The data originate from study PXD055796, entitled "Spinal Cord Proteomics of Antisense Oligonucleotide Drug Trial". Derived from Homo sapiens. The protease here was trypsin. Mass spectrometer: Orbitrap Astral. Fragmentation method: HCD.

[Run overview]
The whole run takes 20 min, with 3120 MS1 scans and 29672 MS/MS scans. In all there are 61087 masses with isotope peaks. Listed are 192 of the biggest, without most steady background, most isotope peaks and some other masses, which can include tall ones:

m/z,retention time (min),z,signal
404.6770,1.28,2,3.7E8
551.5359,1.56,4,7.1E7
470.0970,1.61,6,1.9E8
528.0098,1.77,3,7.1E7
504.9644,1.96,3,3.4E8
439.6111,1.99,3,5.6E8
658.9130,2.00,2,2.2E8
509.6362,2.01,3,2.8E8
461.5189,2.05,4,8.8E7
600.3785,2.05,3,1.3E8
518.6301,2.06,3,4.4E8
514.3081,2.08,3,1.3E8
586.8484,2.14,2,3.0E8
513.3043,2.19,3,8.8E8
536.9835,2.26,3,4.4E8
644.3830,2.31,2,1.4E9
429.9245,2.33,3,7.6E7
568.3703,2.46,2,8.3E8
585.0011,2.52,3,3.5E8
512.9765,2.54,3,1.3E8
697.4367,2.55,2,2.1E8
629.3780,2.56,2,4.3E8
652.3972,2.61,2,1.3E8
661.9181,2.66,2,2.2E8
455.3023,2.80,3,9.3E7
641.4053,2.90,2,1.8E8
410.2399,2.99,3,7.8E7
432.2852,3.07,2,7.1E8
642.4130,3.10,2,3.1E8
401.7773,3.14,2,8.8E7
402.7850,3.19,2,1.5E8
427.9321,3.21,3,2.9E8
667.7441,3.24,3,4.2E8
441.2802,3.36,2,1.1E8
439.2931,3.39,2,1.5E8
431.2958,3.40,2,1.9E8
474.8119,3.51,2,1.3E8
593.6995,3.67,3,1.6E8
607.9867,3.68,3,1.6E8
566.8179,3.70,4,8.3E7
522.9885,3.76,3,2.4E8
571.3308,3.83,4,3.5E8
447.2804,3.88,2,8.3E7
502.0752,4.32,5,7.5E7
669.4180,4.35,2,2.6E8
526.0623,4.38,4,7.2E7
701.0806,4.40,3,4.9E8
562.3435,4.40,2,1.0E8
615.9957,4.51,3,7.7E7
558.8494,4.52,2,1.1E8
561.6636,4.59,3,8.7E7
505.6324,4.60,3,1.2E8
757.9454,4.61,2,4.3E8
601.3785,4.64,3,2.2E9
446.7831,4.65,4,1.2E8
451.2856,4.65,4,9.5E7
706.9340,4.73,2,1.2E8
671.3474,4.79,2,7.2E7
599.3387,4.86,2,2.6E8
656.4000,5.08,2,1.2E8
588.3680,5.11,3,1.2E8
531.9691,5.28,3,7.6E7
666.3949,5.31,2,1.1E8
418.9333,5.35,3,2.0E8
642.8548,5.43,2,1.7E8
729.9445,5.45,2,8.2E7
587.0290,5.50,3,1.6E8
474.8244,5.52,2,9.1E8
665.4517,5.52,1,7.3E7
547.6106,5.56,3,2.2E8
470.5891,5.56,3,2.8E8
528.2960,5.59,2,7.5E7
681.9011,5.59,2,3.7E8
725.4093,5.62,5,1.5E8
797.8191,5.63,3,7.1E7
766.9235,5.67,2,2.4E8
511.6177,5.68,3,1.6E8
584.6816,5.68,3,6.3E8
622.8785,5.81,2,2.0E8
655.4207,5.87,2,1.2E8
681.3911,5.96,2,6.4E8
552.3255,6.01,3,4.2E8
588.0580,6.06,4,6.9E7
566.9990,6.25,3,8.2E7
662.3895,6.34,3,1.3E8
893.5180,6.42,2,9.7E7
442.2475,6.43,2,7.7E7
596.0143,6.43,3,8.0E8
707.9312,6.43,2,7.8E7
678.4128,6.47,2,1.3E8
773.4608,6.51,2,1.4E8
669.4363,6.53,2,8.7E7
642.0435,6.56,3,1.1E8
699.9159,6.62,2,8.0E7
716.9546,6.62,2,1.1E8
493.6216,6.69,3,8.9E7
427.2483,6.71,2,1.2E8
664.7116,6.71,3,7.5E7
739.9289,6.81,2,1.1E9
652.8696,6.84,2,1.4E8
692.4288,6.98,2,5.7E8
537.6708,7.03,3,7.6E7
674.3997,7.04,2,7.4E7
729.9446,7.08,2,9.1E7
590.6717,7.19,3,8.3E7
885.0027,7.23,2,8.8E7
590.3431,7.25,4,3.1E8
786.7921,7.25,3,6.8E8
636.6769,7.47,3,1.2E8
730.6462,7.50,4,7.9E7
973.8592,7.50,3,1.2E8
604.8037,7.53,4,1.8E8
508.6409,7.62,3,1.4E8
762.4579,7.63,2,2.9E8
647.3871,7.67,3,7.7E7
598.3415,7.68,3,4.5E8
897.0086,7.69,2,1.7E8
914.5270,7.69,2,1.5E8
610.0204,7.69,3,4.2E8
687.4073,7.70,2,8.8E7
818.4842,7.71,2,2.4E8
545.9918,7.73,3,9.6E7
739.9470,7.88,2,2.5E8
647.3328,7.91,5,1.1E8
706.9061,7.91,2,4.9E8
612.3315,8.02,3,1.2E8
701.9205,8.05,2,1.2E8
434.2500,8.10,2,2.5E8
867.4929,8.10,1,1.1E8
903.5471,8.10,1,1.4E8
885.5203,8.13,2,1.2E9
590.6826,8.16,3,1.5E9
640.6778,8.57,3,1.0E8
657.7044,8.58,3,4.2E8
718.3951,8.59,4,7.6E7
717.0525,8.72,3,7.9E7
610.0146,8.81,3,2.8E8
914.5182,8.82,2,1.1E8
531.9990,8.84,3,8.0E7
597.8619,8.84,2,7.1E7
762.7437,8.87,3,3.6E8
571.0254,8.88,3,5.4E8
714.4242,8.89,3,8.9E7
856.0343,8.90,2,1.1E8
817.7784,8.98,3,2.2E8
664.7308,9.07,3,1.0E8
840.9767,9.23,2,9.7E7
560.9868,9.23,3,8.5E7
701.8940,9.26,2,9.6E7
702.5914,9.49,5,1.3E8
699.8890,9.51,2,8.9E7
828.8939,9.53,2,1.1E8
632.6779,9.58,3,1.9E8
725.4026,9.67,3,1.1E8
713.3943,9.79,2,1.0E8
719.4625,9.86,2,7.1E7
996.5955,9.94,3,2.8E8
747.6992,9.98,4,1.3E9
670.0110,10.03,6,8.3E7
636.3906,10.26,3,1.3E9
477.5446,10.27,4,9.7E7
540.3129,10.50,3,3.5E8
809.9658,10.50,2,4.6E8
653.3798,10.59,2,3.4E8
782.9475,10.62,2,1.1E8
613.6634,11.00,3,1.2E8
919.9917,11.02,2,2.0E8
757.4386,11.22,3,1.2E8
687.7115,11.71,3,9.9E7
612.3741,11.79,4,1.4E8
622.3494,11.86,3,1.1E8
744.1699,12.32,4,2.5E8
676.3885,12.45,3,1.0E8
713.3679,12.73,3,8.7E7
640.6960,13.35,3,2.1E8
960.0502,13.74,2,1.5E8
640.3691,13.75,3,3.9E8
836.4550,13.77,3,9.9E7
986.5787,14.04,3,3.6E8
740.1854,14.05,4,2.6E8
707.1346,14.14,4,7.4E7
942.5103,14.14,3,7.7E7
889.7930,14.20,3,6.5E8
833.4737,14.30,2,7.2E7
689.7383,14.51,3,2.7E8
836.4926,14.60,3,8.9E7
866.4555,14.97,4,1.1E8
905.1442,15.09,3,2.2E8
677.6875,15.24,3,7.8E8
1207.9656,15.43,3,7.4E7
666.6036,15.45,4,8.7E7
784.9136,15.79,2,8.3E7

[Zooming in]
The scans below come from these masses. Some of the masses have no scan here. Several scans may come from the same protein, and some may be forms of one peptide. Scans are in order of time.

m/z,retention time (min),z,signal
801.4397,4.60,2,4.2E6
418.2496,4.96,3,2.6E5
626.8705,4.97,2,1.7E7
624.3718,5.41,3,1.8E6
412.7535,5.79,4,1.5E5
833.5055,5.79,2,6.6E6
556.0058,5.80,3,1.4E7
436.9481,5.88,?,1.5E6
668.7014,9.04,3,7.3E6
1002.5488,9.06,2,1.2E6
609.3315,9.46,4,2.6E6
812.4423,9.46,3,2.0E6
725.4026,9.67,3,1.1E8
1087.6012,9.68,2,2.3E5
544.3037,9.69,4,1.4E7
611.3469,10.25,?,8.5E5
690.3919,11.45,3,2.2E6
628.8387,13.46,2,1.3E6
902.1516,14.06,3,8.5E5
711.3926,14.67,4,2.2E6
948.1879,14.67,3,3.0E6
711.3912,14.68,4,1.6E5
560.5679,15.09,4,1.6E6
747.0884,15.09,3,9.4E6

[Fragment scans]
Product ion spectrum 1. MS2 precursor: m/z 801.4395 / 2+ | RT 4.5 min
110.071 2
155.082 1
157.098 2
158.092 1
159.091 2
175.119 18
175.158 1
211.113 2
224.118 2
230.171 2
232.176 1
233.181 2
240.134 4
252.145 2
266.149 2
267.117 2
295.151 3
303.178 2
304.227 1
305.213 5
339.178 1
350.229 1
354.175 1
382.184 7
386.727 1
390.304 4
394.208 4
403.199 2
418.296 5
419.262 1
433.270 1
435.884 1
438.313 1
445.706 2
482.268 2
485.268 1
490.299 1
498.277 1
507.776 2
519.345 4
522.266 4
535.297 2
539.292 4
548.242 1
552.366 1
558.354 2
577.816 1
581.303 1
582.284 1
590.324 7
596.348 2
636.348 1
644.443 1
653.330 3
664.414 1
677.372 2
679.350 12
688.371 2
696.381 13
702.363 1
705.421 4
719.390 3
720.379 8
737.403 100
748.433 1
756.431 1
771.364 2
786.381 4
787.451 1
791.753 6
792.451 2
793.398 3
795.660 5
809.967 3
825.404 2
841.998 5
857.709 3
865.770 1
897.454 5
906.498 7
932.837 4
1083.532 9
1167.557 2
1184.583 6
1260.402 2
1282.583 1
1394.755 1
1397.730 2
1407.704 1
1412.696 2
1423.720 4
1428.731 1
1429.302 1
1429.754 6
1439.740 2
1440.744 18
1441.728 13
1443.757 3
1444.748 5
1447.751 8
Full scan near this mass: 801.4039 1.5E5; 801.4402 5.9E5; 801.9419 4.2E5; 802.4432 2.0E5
Assignments: {"y1-NH3": 158.092, "imm. W": 159.091, "y1": 175.119, "int PPA": 266.149, "y3": 303.178, "tag ion": 305.213, "int PAQG": 354.175, "a1": 390.304, "int PPAQ": 394.208, "b1": 418.296, "b2": 519.345, "int PPAQGA": 522.266, "y7-NH3": 679.350, "y7": 696.381, "b3": 705.421, "b4": 792.451, "y8-NH3": 793.398, "y9": 897.454, "b5": 906.498, "y10": 1083.532, "y11-NH3": 1167.557, "y11": 1184.583}
Proposed sequence: (+304.21)-ITWSNPPAQGAR (0.99)

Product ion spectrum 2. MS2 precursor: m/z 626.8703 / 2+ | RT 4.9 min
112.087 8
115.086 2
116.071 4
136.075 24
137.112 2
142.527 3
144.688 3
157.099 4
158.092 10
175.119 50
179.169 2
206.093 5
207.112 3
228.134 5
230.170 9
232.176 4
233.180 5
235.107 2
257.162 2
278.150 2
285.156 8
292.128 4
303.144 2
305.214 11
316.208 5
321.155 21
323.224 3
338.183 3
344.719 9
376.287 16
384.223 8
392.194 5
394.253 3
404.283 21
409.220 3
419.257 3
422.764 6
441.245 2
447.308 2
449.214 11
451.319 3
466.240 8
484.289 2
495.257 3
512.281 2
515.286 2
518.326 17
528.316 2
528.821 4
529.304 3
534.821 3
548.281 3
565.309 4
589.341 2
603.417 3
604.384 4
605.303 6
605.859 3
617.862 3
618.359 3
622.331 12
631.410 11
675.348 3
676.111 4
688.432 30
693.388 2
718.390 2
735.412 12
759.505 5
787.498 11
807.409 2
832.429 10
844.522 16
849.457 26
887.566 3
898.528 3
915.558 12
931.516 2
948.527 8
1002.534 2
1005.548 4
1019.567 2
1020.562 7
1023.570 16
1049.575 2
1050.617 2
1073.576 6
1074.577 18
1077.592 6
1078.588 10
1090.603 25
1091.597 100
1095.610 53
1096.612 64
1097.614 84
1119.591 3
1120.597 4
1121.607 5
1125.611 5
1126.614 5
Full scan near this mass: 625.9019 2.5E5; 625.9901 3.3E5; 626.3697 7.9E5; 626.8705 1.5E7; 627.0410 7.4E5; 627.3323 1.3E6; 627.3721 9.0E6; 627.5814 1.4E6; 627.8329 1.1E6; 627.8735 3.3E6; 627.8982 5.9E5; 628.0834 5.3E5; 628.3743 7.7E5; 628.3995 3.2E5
Assignments: {"imm. R-NH3": 112.087, "imm. Y": 136.075, "y1-NH3": 158.092, "y1": 175.119, "int VGA": 228.134, "int NLG": 285.156, "int GAY": 292.128, "tag ion": 305.214, "y2-NH3": 321.155, "y2": 338.183, "a1": 376.287, "int NLGV": 384.223, "y3-NH3": 392.194, "b1": 404.283, "y3": 409.220, "y4-NH3": 449.214, "y4": 466.240, "b2": 518.326, "y5-NH3": 548.281, "y5": 565.309, "a3": 603.417, "y6-NH3": 605.303, "precursor-H2O++": 617.862, "precursor-NH3++": 618.359, "y6": 622.331, "b3": 631.410, "b4": 688.432, "y7-NH3": 718.390, "y7": 735.412, "a5": 759.505, "b5": 787.498, "y8-NH3": 832.429, "b6": 844.522, "y8": 849.457, "a7": 887.566, "b7-NH3": 898.528, "b7": 915.558}
Proposed sequence: (+304.21)-VNLGVGAYR (0.99)

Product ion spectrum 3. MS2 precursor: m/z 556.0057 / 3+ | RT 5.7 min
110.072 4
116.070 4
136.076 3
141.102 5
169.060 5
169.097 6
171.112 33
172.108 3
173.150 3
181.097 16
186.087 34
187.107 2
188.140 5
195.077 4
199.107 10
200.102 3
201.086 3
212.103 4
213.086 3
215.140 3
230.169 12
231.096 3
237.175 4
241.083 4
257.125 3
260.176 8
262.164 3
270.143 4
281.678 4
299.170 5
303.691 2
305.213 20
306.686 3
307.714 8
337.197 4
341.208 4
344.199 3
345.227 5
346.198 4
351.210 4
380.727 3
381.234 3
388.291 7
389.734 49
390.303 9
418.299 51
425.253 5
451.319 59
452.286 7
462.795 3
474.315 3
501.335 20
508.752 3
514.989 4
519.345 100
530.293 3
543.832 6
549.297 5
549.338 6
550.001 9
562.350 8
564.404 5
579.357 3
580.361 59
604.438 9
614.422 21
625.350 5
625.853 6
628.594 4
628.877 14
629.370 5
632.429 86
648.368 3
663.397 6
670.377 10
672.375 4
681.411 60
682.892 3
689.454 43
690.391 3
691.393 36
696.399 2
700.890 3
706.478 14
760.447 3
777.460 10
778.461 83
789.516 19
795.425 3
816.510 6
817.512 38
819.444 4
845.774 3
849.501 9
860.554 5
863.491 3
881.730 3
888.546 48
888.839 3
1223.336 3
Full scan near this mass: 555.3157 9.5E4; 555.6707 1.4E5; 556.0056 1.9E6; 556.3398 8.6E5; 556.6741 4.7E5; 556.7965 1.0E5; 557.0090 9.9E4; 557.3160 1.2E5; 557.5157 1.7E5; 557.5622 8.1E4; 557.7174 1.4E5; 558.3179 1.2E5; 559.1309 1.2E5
Assignments: {"int AP-CO": 141.102, "int AP": 169.097, "int IG": 171.112, "int QA-CO": 172.108, "int PT-H2O": 181.097, "int GQ": 186.087, "int PT": 199.107, "int QA": 200.102, "int TE-H2O": 213.086, "int TI": 215.140, "int TE": 231.096, "int GQA": 257.125, "int APT": 270.143, "y2-H2O++": 281.678, "int IGQ": 299.170, "tag ion": 305.213, "y3++": 341.208, "y4-H2O++": 380.727, "y4++": 389.734, "a1": 390.303, "b1": 418.299, "y5++": 425.253, "y1": 451.319, "b2-H2O": 501.335, "b2": 519.345, "precursor-H2O+++": 550.001, "y2-H2O": 562.350, "y2": 580.361, "a3": 604.438, "b3-H2O": 614.422, "b3": 632.429, "y3-H2O": 663.397, "y3": 681.411, "b4": 689.454, "y4-H2O": 760.447, "y4": 778.461, "a5": 789.516, "b5": 817.512, "y5": 849.501, "a6": 860.554, "b6": 888.546}
Proposed sequence: (+304.21)-ITIGQAPTEK(+304.21) (0.99)

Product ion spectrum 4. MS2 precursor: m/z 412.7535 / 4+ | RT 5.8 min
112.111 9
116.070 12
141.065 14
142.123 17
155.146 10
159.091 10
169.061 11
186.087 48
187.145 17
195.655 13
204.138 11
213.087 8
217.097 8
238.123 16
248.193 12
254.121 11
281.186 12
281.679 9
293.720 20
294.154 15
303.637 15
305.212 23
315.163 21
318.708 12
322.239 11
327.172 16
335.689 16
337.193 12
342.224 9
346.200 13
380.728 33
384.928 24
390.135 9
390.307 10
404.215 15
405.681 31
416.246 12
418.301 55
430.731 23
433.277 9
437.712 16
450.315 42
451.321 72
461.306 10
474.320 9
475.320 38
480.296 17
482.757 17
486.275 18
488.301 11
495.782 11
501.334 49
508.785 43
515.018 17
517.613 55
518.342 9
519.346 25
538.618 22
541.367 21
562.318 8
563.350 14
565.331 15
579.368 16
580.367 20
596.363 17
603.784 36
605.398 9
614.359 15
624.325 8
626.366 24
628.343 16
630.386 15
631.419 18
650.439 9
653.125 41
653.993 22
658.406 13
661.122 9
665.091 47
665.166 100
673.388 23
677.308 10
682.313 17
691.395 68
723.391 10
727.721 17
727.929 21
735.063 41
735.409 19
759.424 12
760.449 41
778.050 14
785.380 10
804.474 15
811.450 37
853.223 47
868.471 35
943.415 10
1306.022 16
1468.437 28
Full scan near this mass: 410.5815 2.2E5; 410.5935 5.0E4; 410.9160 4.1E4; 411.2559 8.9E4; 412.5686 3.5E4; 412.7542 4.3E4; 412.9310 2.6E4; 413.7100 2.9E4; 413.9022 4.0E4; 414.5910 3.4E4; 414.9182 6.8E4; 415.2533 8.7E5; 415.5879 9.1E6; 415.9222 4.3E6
Against scan 3, this peptide measures about 18.01 Da lighter. The peaks in common include that scan's b1, b2, y1 and y2. Shifted by that mass, divided by the ion's charge: scan 3's y4 to 760.449, y4++ to 380.728, y5++ to 416.246.
Assignments: {"y2-H2O++": 281.679, "tag ion": 305.212, "y4++": 380.728, "a1": 390.307, "y5++": 416.246, "b1": 418.301, "y1": 451.321, "b2-H2O": 501.334, "y7++": 508.785, "b2": 519.346, "y8++": 565.331, "y2": 580.367, "y4": 760.449}
Proposed sequence: (+304.21)-ITIGQAPT(-18.01)EK(+304.21) (0.75); or (+304.21)-ITIGQAPTE(-18.01)K(+304.21) (0.10)
Positional isomers that this scan does not fully resolve.

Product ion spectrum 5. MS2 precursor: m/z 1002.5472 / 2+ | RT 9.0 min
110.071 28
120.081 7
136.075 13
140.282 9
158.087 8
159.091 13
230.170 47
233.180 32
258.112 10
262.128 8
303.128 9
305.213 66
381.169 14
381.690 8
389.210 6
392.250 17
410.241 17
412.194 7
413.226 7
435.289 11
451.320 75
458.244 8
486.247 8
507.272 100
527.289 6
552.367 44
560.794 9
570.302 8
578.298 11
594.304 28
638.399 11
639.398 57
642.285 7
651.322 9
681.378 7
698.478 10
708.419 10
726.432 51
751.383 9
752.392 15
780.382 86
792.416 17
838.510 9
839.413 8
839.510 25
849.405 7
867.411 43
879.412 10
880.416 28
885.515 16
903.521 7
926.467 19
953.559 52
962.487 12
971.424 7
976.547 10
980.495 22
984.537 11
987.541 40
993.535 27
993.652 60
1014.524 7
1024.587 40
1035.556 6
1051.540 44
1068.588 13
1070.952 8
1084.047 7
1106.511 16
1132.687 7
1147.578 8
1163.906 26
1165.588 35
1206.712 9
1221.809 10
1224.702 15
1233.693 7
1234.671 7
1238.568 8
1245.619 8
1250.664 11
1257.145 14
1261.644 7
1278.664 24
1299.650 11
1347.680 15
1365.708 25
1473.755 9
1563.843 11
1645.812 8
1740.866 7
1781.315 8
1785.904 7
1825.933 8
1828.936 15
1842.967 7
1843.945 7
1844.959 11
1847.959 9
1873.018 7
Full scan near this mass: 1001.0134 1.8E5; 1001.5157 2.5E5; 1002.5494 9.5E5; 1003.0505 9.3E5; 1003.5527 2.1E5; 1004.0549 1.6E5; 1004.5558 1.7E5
Assignments: {"imm. W": 159.091, "tag ion": 305.213, "b1": 392.250, "y1": 451.320, "b2": 507.272, "y2": 552.367, "b3": 594.304, "y3": 639.398, "y4-H2O": 708.419, "y4": 726.432, "a4": 752.392, "b4": 780.382, "y5": 839.510, "b5-H2O": 849.405, "b5": 867.411, "y6": 953.559, "b6-H2O": 962.487, "b6": 980.495, "precursor-H2O++": 993.535, "y7": 1024.587, "b7": 1051.540, "b8-H2O": 1147.578, "b8": 1165.588, "y9-H2O": 1206.712, "y9": 1224.702, "a9": 1250.664, "b9-NH3": 1261.644, "b9": 1278.664, "b10-H2O": 1347.680, "b10": 1365.708}
Proposed sequence: (+304.21)-SDSWSLANLSSTK(+304.21) (0.99)

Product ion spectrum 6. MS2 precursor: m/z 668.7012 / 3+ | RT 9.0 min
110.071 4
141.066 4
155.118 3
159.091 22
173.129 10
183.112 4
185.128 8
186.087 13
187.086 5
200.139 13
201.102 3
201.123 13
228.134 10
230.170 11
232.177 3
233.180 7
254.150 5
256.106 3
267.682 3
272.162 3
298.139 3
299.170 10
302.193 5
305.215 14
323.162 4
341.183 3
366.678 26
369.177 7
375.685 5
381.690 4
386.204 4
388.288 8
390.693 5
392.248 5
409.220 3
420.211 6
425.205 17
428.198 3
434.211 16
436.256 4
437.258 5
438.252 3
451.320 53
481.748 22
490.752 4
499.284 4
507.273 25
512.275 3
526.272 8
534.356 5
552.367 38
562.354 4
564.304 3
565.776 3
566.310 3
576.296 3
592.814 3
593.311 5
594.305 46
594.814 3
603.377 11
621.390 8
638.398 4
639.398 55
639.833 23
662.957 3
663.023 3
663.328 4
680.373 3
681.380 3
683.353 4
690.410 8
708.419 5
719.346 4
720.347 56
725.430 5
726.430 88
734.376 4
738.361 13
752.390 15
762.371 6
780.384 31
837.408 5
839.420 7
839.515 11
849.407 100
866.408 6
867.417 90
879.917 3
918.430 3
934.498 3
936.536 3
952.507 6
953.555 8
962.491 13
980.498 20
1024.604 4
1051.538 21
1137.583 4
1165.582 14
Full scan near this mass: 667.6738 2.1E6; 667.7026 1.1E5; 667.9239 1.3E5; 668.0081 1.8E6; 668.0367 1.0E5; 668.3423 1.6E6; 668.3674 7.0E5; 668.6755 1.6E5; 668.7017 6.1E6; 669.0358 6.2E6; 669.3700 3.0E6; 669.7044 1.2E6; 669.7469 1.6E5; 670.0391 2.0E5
Same neutral mass as scan 5, at another charge and at about the same time. Recurring here: that scan's b8, y1, y2, y3, y4, y5, y6 and y7.
Assignments: {"imm. W": 159.091, "int SL-CO": 173.129, "int SL-H2O": 183.112, "int LA": 185.128, "int AN": 186.087, "int NL-CO": 200.139, "int SL": 201.123, "int NL": 228.134, "int SLA-H2O": 254.150, "y2-H2O++": 267.682, "int SLA": 272.162, "int LAN": 299.170, "tag ion": 305.215, "int SLAN": 386.204, "b1": 392.248, "y1": 451.320, "b2": 507.273, "y2-H2O": 534.356, "y2": 552.367, "a3": 566.310, "b3-H2O": 576.296, "b3": 594.305, "y3-H2O": 621.390, "y3": 639.398, "precursor-NH3+++": 663.023, "y4-H2O": 708.419, "y4": 726.430, "a4": 752.390, "b4-H2O": 762.371, "b4": 780.384, "a5": 839.420, "y5": 839.515, "b5-H2O": 849.407, "b5": 867.417, "y6-NH3": 936.536, "a6": 952.507, "y6": 953.555, "b6-H2O": 962.491, "b6": 980.498, "y7": 1024.604, "b7": 1051.538, "a8": 1137.583, "b8": 1165.582}
Proposed sequence: (+304.21)-SDSWSLANLSSTK(+304.21) (0.99)

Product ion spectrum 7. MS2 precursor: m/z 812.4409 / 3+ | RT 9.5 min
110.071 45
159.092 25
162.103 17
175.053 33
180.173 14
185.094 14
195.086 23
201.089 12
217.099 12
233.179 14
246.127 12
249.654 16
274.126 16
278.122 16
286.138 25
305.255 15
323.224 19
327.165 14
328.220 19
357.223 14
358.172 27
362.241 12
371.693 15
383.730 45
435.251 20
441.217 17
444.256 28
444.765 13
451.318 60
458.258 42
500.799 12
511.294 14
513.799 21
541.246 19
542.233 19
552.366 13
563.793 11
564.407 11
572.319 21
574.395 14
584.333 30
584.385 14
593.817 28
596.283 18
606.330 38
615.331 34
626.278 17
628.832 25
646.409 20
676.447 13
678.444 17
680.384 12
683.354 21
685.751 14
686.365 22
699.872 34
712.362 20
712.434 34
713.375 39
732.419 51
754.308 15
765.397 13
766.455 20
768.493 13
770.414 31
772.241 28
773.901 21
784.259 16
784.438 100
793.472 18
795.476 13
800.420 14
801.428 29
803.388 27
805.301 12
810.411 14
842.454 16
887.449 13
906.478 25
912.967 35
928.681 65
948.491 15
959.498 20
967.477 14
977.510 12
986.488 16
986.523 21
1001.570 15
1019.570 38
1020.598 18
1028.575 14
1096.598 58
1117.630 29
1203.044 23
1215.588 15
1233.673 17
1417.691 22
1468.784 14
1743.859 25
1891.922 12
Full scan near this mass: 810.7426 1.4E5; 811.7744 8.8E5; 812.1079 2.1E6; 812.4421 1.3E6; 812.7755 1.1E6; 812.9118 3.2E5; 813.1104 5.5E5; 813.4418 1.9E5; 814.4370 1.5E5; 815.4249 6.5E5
Assignments: {"imm. H": 110.071, "imm. W": 159.092, "b1": 362.241, "b5-H2O++": 383.730, "y1": 451.318, "b6++": 458.258, "y2": 564.407, "a3": 584.385, "b9-H2O++": 606.330, "b9++": 615.331, "y3": 678.444, "b10-NH3++": 699.872, "b5-H2O": 766.455, "y4": 793.472, "y14-H2O++": 959.498, "y6-H2O": 1001.570, "y6": 1019.570, "b7": 1028.575}
Proposed sequence: (+304.21)-GHLATMLNSWPEDNIK(+304.21) as its M+1 isotope (0.99)

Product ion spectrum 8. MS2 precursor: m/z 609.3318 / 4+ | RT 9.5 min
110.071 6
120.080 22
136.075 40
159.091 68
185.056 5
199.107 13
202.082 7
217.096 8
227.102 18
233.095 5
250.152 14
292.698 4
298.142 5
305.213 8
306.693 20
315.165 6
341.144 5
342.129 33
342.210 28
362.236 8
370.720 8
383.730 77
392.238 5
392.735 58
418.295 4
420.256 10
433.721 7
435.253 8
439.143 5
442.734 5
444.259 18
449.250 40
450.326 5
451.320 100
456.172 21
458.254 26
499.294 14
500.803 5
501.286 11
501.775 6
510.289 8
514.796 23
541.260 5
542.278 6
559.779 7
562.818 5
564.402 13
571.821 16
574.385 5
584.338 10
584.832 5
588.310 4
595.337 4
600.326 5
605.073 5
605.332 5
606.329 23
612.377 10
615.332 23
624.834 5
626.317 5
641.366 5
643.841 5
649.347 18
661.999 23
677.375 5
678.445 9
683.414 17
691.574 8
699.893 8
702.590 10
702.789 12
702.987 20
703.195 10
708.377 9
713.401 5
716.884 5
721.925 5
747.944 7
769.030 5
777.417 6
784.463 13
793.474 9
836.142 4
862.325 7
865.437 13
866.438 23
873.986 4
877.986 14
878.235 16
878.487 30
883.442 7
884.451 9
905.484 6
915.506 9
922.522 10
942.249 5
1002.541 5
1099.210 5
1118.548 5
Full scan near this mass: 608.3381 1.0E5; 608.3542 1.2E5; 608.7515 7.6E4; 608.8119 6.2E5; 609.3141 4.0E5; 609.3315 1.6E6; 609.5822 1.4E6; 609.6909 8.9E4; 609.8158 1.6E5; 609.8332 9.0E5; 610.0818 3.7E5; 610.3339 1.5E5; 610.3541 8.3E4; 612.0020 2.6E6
Assignments: {"imm. H": 110.071, "imm. W": 159.091, "int PE-CO": 199.107, "int NS": 202.082, "int PE": 227.102, "int TM": 233.095, "b2++": 250.152, "tag ion": 305.213, "b3++": 306.693, "int LNS": 315.165, "int PED": 342.129, "b4++": 342.210, "b1": 362.236, "b5-H2O++": 383.730, "b5++": 392.735, "b6-H2O++": 449.250, "y1": 451.320, "int PEDN": 456.172, "b6++": 458.254, "b2": 499.294, "y6-H2O++": 501.286, "y6-NH3++": 501.775, "y6++": 510.289, "b7++": 514.796, "b8-H2O++": 562.818, "y2": 564.402, "b8++": 571.821, "precursor-NH3++++": 605.073, "b9-H2O++": 606.329, "b3": 612.377, "b9++": 615.332, "y3": 678.445, "b4": 683.414, "b10++": 708.377, "b5": 784.463, "y4": 793.474, "y5-NH3": 905.484, "b6": 915.506, "y5": 922.522, "y6-NH3": 1002.541}
Proposed sequence: (+304.21)-GHLATMLNSWPEDNIK(+304.21) (0.99)

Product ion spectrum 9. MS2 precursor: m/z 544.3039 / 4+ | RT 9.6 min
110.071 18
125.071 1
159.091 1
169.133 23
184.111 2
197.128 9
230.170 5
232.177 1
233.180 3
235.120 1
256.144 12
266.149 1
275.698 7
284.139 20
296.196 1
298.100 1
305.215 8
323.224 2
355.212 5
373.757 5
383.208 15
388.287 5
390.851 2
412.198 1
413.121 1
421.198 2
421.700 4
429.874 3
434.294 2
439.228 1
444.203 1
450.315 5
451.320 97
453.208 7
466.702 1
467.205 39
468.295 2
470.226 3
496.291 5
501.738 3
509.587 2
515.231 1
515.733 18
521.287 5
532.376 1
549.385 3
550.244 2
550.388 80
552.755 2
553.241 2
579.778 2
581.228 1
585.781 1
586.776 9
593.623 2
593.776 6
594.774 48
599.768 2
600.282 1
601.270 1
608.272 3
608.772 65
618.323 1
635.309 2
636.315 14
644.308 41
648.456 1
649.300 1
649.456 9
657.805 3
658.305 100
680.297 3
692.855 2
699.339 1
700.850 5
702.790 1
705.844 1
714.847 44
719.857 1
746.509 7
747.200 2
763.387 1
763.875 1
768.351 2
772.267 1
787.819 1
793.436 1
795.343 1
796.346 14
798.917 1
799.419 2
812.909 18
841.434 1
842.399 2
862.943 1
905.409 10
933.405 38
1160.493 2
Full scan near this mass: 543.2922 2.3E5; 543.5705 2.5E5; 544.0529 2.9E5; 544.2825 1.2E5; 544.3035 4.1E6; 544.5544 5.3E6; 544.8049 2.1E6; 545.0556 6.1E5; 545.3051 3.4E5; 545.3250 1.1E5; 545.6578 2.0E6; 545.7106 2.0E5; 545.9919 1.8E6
Assignments: {"imm. H": 110.071, "imm. W": 159.091, "int PV-CO": 169.133, "int PV": 197.128, "int HP": 235.120, "int PW-CO": 256.144, "y2++": 275.698, "int PW": 284.139, "int PVV": 296.196, "tag ion": 305.215, "y4++": 373.757, "int PWV": 383.208, "int DC(+57.02)H": 413.121, "int HPW": 421.198, "y1-NH3": 434.294, "y1": 451.320, "b5++": 467.205, "int PWVL": 496.291, "b6++": 515.733, "b2": 521.287, "y2-H2O": 532.376, "y2": 550.388, "int C(+57.02)HPW": 581.228, "b7-H2O++": 599.768, "b7++": 608.772, "b3": 636.315, "b8-H2O++": 649.300, "y3": 649.456, "b8++": 658.305, "b9-H2O++": 705.844, "b9++": 714.847, "y4": 746.509, "a4": 768.351, "b4": 796.346, "b11++": 812.909, "a5": 905.409, "b5": 933.405}
Proposed sequence: (+304.21)-TDDC(+57.02)HPWVLPVVK(+304.21) (0.99)

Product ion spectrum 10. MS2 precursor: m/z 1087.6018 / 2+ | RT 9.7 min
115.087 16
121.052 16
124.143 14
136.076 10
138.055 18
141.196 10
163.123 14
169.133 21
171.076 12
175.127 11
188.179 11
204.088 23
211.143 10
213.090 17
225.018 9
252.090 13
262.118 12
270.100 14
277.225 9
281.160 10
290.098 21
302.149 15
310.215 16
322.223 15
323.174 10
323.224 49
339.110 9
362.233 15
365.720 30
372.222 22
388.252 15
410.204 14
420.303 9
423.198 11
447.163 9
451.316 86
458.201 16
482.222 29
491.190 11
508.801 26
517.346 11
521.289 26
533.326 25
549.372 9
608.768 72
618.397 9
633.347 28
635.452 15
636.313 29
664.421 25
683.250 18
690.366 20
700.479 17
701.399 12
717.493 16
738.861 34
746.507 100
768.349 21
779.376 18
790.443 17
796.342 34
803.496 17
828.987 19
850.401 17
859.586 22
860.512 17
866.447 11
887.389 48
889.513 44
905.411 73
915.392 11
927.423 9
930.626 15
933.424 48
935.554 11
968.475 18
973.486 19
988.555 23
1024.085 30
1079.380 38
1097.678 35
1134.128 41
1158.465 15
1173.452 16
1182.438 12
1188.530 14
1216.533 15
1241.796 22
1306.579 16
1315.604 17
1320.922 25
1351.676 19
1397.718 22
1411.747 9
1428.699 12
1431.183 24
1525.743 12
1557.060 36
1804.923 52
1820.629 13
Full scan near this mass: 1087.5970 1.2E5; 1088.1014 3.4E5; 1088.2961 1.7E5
Same neutral mass as scan 9, in a different charge state and at about the same time. Shared peaks include scan 9's b2, b3, b4, b5, b7++, y1 and y4.
Assignments: {"y1": 451.316, "b2": 521.289, "b7++": 608.768, "b3": 636.313, "y4": 746.507, "a4": 768.349, "b4": 796.342, "y5": 859.586, "a5": 905.411, "b5-H2O": 915.392, "b5": 933.424, "b7": 1216.533, "y8": 1241.796, "b8": 1315.604, "b9": 1428.699, "b10": 1525.743}
Proposed sequence: (+304.21)-TDDC(+57.02)HPWVLPVVK(+304.21) (0.99)

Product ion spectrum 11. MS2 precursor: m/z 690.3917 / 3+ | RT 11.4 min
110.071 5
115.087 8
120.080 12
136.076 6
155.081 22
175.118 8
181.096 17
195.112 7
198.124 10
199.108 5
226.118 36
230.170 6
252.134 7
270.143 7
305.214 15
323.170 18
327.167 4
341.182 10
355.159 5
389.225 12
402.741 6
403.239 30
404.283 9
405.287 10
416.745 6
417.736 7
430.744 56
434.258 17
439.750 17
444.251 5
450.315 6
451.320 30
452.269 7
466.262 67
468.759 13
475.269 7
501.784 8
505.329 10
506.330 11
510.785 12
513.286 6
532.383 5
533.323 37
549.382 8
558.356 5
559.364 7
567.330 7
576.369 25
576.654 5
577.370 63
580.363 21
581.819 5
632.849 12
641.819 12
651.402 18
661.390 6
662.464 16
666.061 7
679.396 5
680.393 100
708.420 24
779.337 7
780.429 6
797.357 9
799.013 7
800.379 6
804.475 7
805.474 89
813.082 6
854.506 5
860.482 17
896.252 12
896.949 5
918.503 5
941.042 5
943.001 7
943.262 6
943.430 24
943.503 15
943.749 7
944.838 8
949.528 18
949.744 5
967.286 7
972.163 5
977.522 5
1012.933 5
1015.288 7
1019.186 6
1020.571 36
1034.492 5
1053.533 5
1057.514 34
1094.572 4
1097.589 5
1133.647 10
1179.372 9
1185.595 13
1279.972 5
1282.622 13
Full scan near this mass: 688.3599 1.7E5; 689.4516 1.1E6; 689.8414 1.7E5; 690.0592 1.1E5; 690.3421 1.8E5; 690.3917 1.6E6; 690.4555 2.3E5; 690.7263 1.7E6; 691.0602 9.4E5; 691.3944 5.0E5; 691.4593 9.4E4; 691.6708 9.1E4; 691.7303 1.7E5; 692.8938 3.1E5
Assignments: {"imm. F": 120.080, "int PGA": 226.118, "int PTA-H2O": 252.134, "int PTA": 270.143, "tag ion": 305.214, "int PTAA": 341.182, "int PGAE": 355.159, "y5++": 403.239, "b1": 434.258, "y1": 451.320, "y6++": 468.759, "a2": 505.329, "b2": 533.323, "y2": 580.363, "y3": 651.402, "b3": 680.393, "y4": 708.420, "y5": 805.474, "b5-H2O": 860.482, "y6-H2O": 918.503, "b6": 949.528, "b7": 1020.571, "b8": 1133.647}
Proposed sequence: (+304.21)-EVFPTAALMPGAEK(+304.21) (0.99)

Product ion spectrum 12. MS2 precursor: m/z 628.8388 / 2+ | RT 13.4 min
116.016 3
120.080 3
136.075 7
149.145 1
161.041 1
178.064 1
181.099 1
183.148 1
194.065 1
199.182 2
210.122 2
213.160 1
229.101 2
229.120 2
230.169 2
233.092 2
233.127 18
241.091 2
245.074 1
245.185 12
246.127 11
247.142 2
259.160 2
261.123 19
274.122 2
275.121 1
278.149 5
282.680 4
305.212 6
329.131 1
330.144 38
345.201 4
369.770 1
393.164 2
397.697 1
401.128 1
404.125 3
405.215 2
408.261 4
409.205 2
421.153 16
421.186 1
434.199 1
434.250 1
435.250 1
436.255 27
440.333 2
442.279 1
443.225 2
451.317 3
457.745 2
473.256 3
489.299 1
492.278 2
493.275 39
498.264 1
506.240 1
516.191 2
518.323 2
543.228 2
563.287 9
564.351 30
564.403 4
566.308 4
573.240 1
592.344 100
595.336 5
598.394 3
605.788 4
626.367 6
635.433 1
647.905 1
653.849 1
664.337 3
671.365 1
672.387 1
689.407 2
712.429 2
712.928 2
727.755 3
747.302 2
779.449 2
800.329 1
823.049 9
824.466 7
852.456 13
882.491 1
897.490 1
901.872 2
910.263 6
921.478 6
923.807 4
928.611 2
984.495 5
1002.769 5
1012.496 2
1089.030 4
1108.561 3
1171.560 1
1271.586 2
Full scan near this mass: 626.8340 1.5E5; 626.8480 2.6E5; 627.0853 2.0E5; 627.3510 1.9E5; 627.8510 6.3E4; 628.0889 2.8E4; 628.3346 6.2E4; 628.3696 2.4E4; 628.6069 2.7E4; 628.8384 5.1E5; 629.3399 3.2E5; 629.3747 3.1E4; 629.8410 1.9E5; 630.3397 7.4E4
Assignments: {"imm. Y": 136.075, "int PY-CO": 233.127, "y2": 245.185, "int C(+57.02)I-CO": 246.127, "int PY": 261.123, "int C(+57.02)I": 274.122, "tag ion": 305.212, "y3": 405.215, "a1": 408.261, "int PYC(+57.02)": 421.153, "b1": 436.255, "b2": 493.275, "a3": 564.351, "b3": 592.344, "a5": 824.466, "b5": 852.456, "a6": 984.495, "b6": 1012.496}
Proposed sequence: (+304.21)-MGVPYC(+57.02)II (0.98)

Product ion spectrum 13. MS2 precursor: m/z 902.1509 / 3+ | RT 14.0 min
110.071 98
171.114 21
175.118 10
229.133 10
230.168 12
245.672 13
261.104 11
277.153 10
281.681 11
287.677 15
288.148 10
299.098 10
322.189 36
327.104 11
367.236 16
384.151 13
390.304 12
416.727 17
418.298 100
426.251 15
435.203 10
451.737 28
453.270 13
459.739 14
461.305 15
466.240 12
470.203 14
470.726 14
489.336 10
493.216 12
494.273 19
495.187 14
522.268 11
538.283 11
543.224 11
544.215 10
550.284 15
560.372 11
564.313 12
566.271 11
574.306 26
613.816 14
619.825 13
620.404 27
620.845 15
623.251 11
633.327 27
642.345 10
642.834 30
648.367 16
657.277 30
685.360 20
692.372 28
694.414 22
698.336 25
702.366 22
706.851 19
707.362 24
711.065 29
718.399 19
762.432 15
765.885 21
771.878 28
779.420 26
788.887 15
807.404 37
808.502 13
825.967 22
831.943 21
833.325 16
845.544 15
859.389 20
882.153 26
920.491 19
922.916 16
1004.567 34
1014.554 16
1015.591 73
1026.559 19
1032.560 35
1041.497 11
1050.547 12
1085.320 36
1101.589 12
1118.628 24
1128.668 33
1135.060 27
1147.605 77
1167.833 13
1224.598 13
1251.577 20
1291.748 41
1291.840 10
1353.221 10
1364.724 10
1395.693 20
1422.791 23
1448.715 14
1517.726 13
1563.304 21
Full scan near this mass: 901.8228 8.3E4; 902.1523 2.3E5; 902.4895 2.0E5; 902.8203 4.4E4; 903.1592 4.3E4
Assignments: {"imm. H": 110.071, "y1": 175.118, "y2": 322.189, "a1": 390.304, "b1": 418.298, "b2": 489.336, "y4": 522.268, "b9++": 642.834, "y6": 692.372, "b10-H2O++": 698.336, "b10++": 707.362, "b4": 718.399, "y13++": 779.420, "b11++": 788.887, "a7": 1004.567, "b7-H2O": 1014.554, "y9": 1015.591, "b16-H2O++": 1026.559, "b7": 1032.560, "y10": 1128.668, "y20-H2O++": 1135.060, "b8": 1147.605, "y11": 1291.748, "b10-H2O": 1395.693}
Proposed sequence: (+304.21)-IANDNSLN(+0.98)HEYLPILGLAEFR (0.85); or (+304.21)-IANDNSLNHEYLPILGLAEFR as its M+1 isotope (0.10)
Deamidation and a 13C precursor both add about 1 Da.

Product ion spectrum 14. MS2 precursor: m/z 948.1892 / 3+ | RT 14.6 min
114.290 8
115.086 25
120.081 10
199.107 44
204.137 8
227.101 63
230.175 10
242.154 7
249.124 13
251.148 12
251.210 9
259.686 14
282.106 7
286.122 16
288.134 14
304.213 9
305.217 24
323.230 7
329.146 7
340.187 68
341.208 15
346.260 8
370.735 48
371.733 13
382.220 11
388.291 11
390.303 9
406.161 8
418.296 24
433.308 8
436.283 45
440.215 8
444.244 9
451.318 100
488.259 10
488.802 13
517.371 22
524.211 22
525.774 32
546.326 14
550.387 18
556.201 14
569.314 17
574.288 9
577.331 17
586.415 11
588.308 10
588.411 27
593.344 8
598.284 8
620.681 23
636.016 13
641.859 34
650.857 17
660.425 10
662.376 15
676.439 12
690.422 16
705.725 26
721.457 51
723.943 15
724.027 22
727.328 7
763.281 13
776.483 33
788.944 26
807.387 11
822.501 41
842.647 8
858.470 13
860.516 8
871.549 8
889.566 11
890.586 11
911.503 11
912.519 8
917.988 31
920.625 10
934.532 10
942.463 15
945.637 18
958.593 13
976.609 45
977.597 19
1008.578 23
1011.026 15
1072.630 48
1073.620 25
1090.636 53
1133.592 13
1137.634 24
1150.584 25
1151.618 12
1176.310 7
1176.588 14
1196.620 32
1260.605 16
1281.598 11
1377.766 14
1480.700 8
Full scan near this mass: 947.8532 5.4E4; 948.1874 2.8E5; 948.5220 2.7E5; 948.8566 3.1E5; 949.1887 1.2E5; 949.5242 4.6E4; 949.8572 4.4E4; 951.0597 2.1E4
Assignments: {"imm. F": 120.081, "int PEL": 340.187, "a1": 390.303, "int FEE": 406.161, "b1": 418.296, "y1-H2O": 433.308, "y1": 451.318, "b2": 517.371, "y2": 550.387, "y7++": 569.314, "b3": 588.411, "y4": 721.457, "b5": 776.483, "y5": 822.501, "b6-H2O": 871.549, "b6": 889.566, "b7-H2O": 958.593, "b7": 976.609, "y6": 1008.578, "b8-H2O": 1072.630, "b8-NH3": 1073.620, "b8": 1090.636, "y7": 1137.634}
Proposed sequence: (+304.21)-IVASTLSNPELFEEWTGNVK(+304.21) (0.99)

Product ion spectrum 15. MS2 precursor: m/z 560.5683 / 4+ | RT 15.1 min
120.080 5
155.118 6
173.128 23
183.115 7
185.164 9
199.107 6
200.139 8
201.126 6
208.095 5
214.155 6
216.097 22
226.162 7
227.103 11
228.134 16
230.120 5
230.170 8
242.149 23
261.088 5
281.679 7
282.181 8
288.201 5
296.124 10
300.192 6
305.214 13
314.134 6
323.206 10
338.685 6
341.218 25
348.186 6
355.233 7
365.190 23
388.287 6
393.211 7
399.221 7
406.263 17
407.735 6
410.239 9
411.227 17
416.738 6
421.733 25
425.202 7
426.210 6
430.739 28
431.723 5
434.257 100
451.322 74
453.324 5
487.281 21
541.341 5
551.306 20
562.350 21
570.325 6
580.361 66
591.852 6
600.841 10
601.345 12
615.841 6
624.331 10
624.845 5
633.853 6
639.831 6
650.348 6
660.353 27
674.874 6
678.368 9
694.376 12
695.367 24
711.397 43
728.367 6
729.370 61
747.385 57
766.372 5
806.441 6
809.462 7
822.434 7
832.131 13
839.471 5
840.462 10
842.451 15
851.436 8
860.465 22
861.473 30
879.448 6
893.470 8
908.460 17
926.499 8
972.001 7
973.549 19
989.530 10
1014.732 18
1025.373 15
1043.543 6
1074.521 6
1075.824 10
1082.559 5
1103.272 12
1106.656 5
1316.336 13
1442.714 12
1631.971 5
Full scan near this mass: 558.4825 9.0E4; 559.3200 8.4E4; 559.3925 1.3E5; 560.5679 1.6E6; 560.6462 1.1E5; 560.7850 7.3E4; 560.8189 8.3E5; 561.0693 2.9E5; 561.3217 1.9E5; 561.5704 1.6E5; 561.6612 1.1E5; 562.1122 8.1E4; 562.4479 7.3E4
Assignments: {"int PE-CO": 199.107, "int QV-CO": 200.139, "int LQ-CO": 214.155, "int SQ": 216.097, "y1++": 226.162, "int PE": 227.103, "int QV": 228.134, "int LQ": 242.149, "int ME": 261.088, "y2-H2O++": 281.679, "int VLS-H2O": 282.181, "int PES-H2O": 296.124, "int VLS": 300.192, "tag ion": 305.214, "int PES": 314.134, "int LQV": 341.218, "int ILQ": 355.233, "a1": 406.263, "y4-H2O++": 411.227, "b1": 434.257, "y1": 451.322, "y2-H2O": 562.350, "y2": 580.361, "y8-H2O++": 624.845, "y8++": 633.853, "b3": 660.353, "y3-NH3": 694.376, "y3": 711.397, "b4-H2O": 729.370, "b4": 747.385, "y4-NH3": 822.434, "y4": 839.471, "b5-H2O": 842.451, "b5": 860.465, "y5": 926.499, "b6": 973.549}
Proposed sequence: (+304.21)-EPESILQVLSQMEK(+304.21) (0.99)

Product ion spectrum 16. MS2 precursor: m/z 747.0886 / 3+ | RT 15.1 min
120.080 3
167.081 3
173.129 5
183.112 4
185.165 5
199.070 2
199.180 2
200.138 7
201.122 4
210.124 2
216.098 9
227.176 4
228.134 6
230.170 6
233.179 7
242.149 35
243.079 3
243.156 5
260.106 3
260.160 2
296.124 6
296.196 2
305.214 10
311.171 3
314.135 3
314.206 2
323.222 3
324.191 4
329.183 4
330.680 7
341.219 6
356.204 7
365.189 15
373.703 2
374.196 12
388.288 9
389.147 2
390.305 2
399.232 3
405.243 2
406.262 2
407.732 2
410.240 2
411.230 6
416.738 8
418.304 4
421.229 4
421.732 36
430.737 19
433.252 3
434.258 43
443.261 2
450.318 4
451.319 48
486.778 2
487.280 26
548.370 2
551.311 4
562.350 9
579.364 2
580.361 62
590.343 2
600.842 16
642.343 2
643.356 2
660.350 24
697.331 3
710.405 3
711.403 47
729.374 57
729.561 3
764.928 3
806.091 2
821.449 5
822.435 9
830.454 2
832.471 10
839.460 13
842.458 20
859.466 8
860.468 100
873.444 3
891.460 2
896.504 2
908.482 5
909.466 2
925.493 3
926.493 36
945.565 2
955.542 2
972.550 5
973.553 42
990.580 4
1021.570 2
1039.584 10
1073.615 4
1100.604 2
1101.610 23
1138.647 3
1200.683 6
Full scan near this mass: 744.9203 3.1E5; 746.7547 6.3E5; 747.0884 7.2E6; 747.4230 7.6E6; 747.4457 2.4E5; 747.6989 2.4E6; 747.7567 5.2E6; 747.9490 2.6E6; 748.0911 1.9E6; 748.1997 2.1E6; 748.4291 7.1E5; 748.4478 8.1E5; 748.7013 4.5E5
The same neutral mass as scan 15, in a different charge state and at about the same time. Recurring here: scan 15's b3, b5, b6, y1, y2, y3, y4 and y5.
Assignments: {"int SI-CO": 173.129, "int SI-H2O": 183.112, "int IL-CO": 199.180, "int QV-CO": 200.138, "int SI": 201.122, "int SQ": 216.098, "int IL": 227.176, "int QV": 228.134, "int LQ": 242.149, "int QM": 260.106, "int PES-H2O": 296.124, "int SIL-H2O": 296.196, "tag ion": 305.214, "int LSQ-H2O": 311.171, "int PES": 314.135, "int SIL": 314.206, "int LSQ": 329.183, "int LQV": 341.219, "y3++": 356.204, "int QME": 389.147, "a1": 406.262, "y4-H2O++": 411.230, "b1": 434.258, "y1": 451.319, "y2-H2O": 562.350, "y2": 580.361, "b3-H2O": 642.343, "b3": 660.350, "y3": 711.403, "b4-H2O": 729.374, "y4-H2O": 821.449, "y4-NH3": 822.435, "a5": 832.471, "y4": 839.460, "b5-H2O": 842.458, "b5": 860.468, "y5-H2O": 908.482, "y5-NH3": 909.466, "y5": 926.493, "b6-H2O": 955.542, "b6": 973.553, "y6-H2O": 1021.570, "y6": 1039.584, "a7": 1073.615, "b7": 1101.610, "y7": 1138.647, "b8": 1200.683}
Proposed sequence: (+304.21)-EPESILQVLSQMEK(+304.21) (0.99)

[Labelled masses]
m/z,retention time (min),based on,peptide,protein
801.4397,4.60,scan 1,(+304.21)-ITWSNPPAQGAR,GOT1
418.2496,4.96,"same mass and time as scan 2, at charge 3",(+304.21)-VNLGVGAYR,GOT1
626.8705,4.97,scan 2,(+304.21)-VNLGVGAYR,GOT1
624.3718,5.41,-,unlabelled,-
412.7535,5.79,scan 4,(+304.21)-ITIGQAPT(-18.01)EK(+304.21) (site uncertain),MTHFD1
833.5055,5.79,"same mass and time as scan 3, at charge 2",(+304.21)-ITIGQAPTEK(+304.21),MTHFD1
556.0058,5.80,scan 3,(+304.21)-ITIGQAPTEK(+304.21),MTHFD1
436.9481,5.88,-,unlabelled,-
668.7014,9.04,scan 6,(+304.21)-SDSWSLANLSSTK(+304.21),ANKFY1
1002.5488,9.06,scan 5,(+304.21)-SDSWSLANLSSTK(+304.21),ANKFY1
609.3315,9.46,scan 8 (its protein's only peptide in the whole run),(+304.21)-GHLATMLNSWPEDNIK(+304.21),ME3 (rests on one peptide)
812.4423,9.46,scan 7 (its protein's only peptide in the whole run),(+304.21)-GHLATMLNSWPEDNIK(+304.21) as its M+1 isotope,ME3 (rests on one peptide)
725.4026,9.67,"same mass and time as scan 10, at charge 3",(+304.21)-TDDC(+57.02)HPWVLPVVK(+304.21),GOT1
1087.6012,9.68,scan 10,(+304.21)-TDDC(+57.02)HPWVLPVVK(+304.21),GOT1
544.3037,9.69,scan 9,(+304.21)-TDDC(+57.02)HPWVLPVVK(+304.21),GOT1
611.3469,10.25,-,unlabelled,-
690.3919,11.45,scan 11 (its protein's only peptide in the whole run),(+304.21)-EVFPTAALMPGAEK(+304.21),PUDP (rests on one peptide)
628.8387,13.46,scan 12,(+304.21)-MGVPYC(+57.02)II,RPL7A
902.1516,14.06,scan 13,(+304.21)-IANDNSLN(+0.98)HEYLPILGLAEFR,GOT1
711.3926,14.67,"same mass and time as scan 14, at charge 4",(+304.21)-IVASTLSNPELFEEWTGNVK(+304.21),GOT1
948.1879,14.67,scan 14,(+304.21)-IVASTLSNPELFEEWTGNVK(+304.21),GOT1
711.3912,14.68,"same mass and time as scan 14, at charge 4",(+304.21)-IVASTLSNPELFEEWTGNVK(+304.21),GOT1
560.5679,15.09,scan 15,(+304.21)-EPESILQVLSQMEK(+304.21),GOT1
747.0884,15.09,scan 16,(+304.21)-EPESILQVLSQMEK(+304.21),GOT1

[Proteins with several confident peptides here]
- Scans 1, 2, 9, 10, 13, 14, 15 and 16: 6 peptides of Aspartate aminotransferase, cytoplasmic (GOT1, P17174). These scans cover residues 34-55, 61-81, 277-290 and 294-325 of its 413 residues.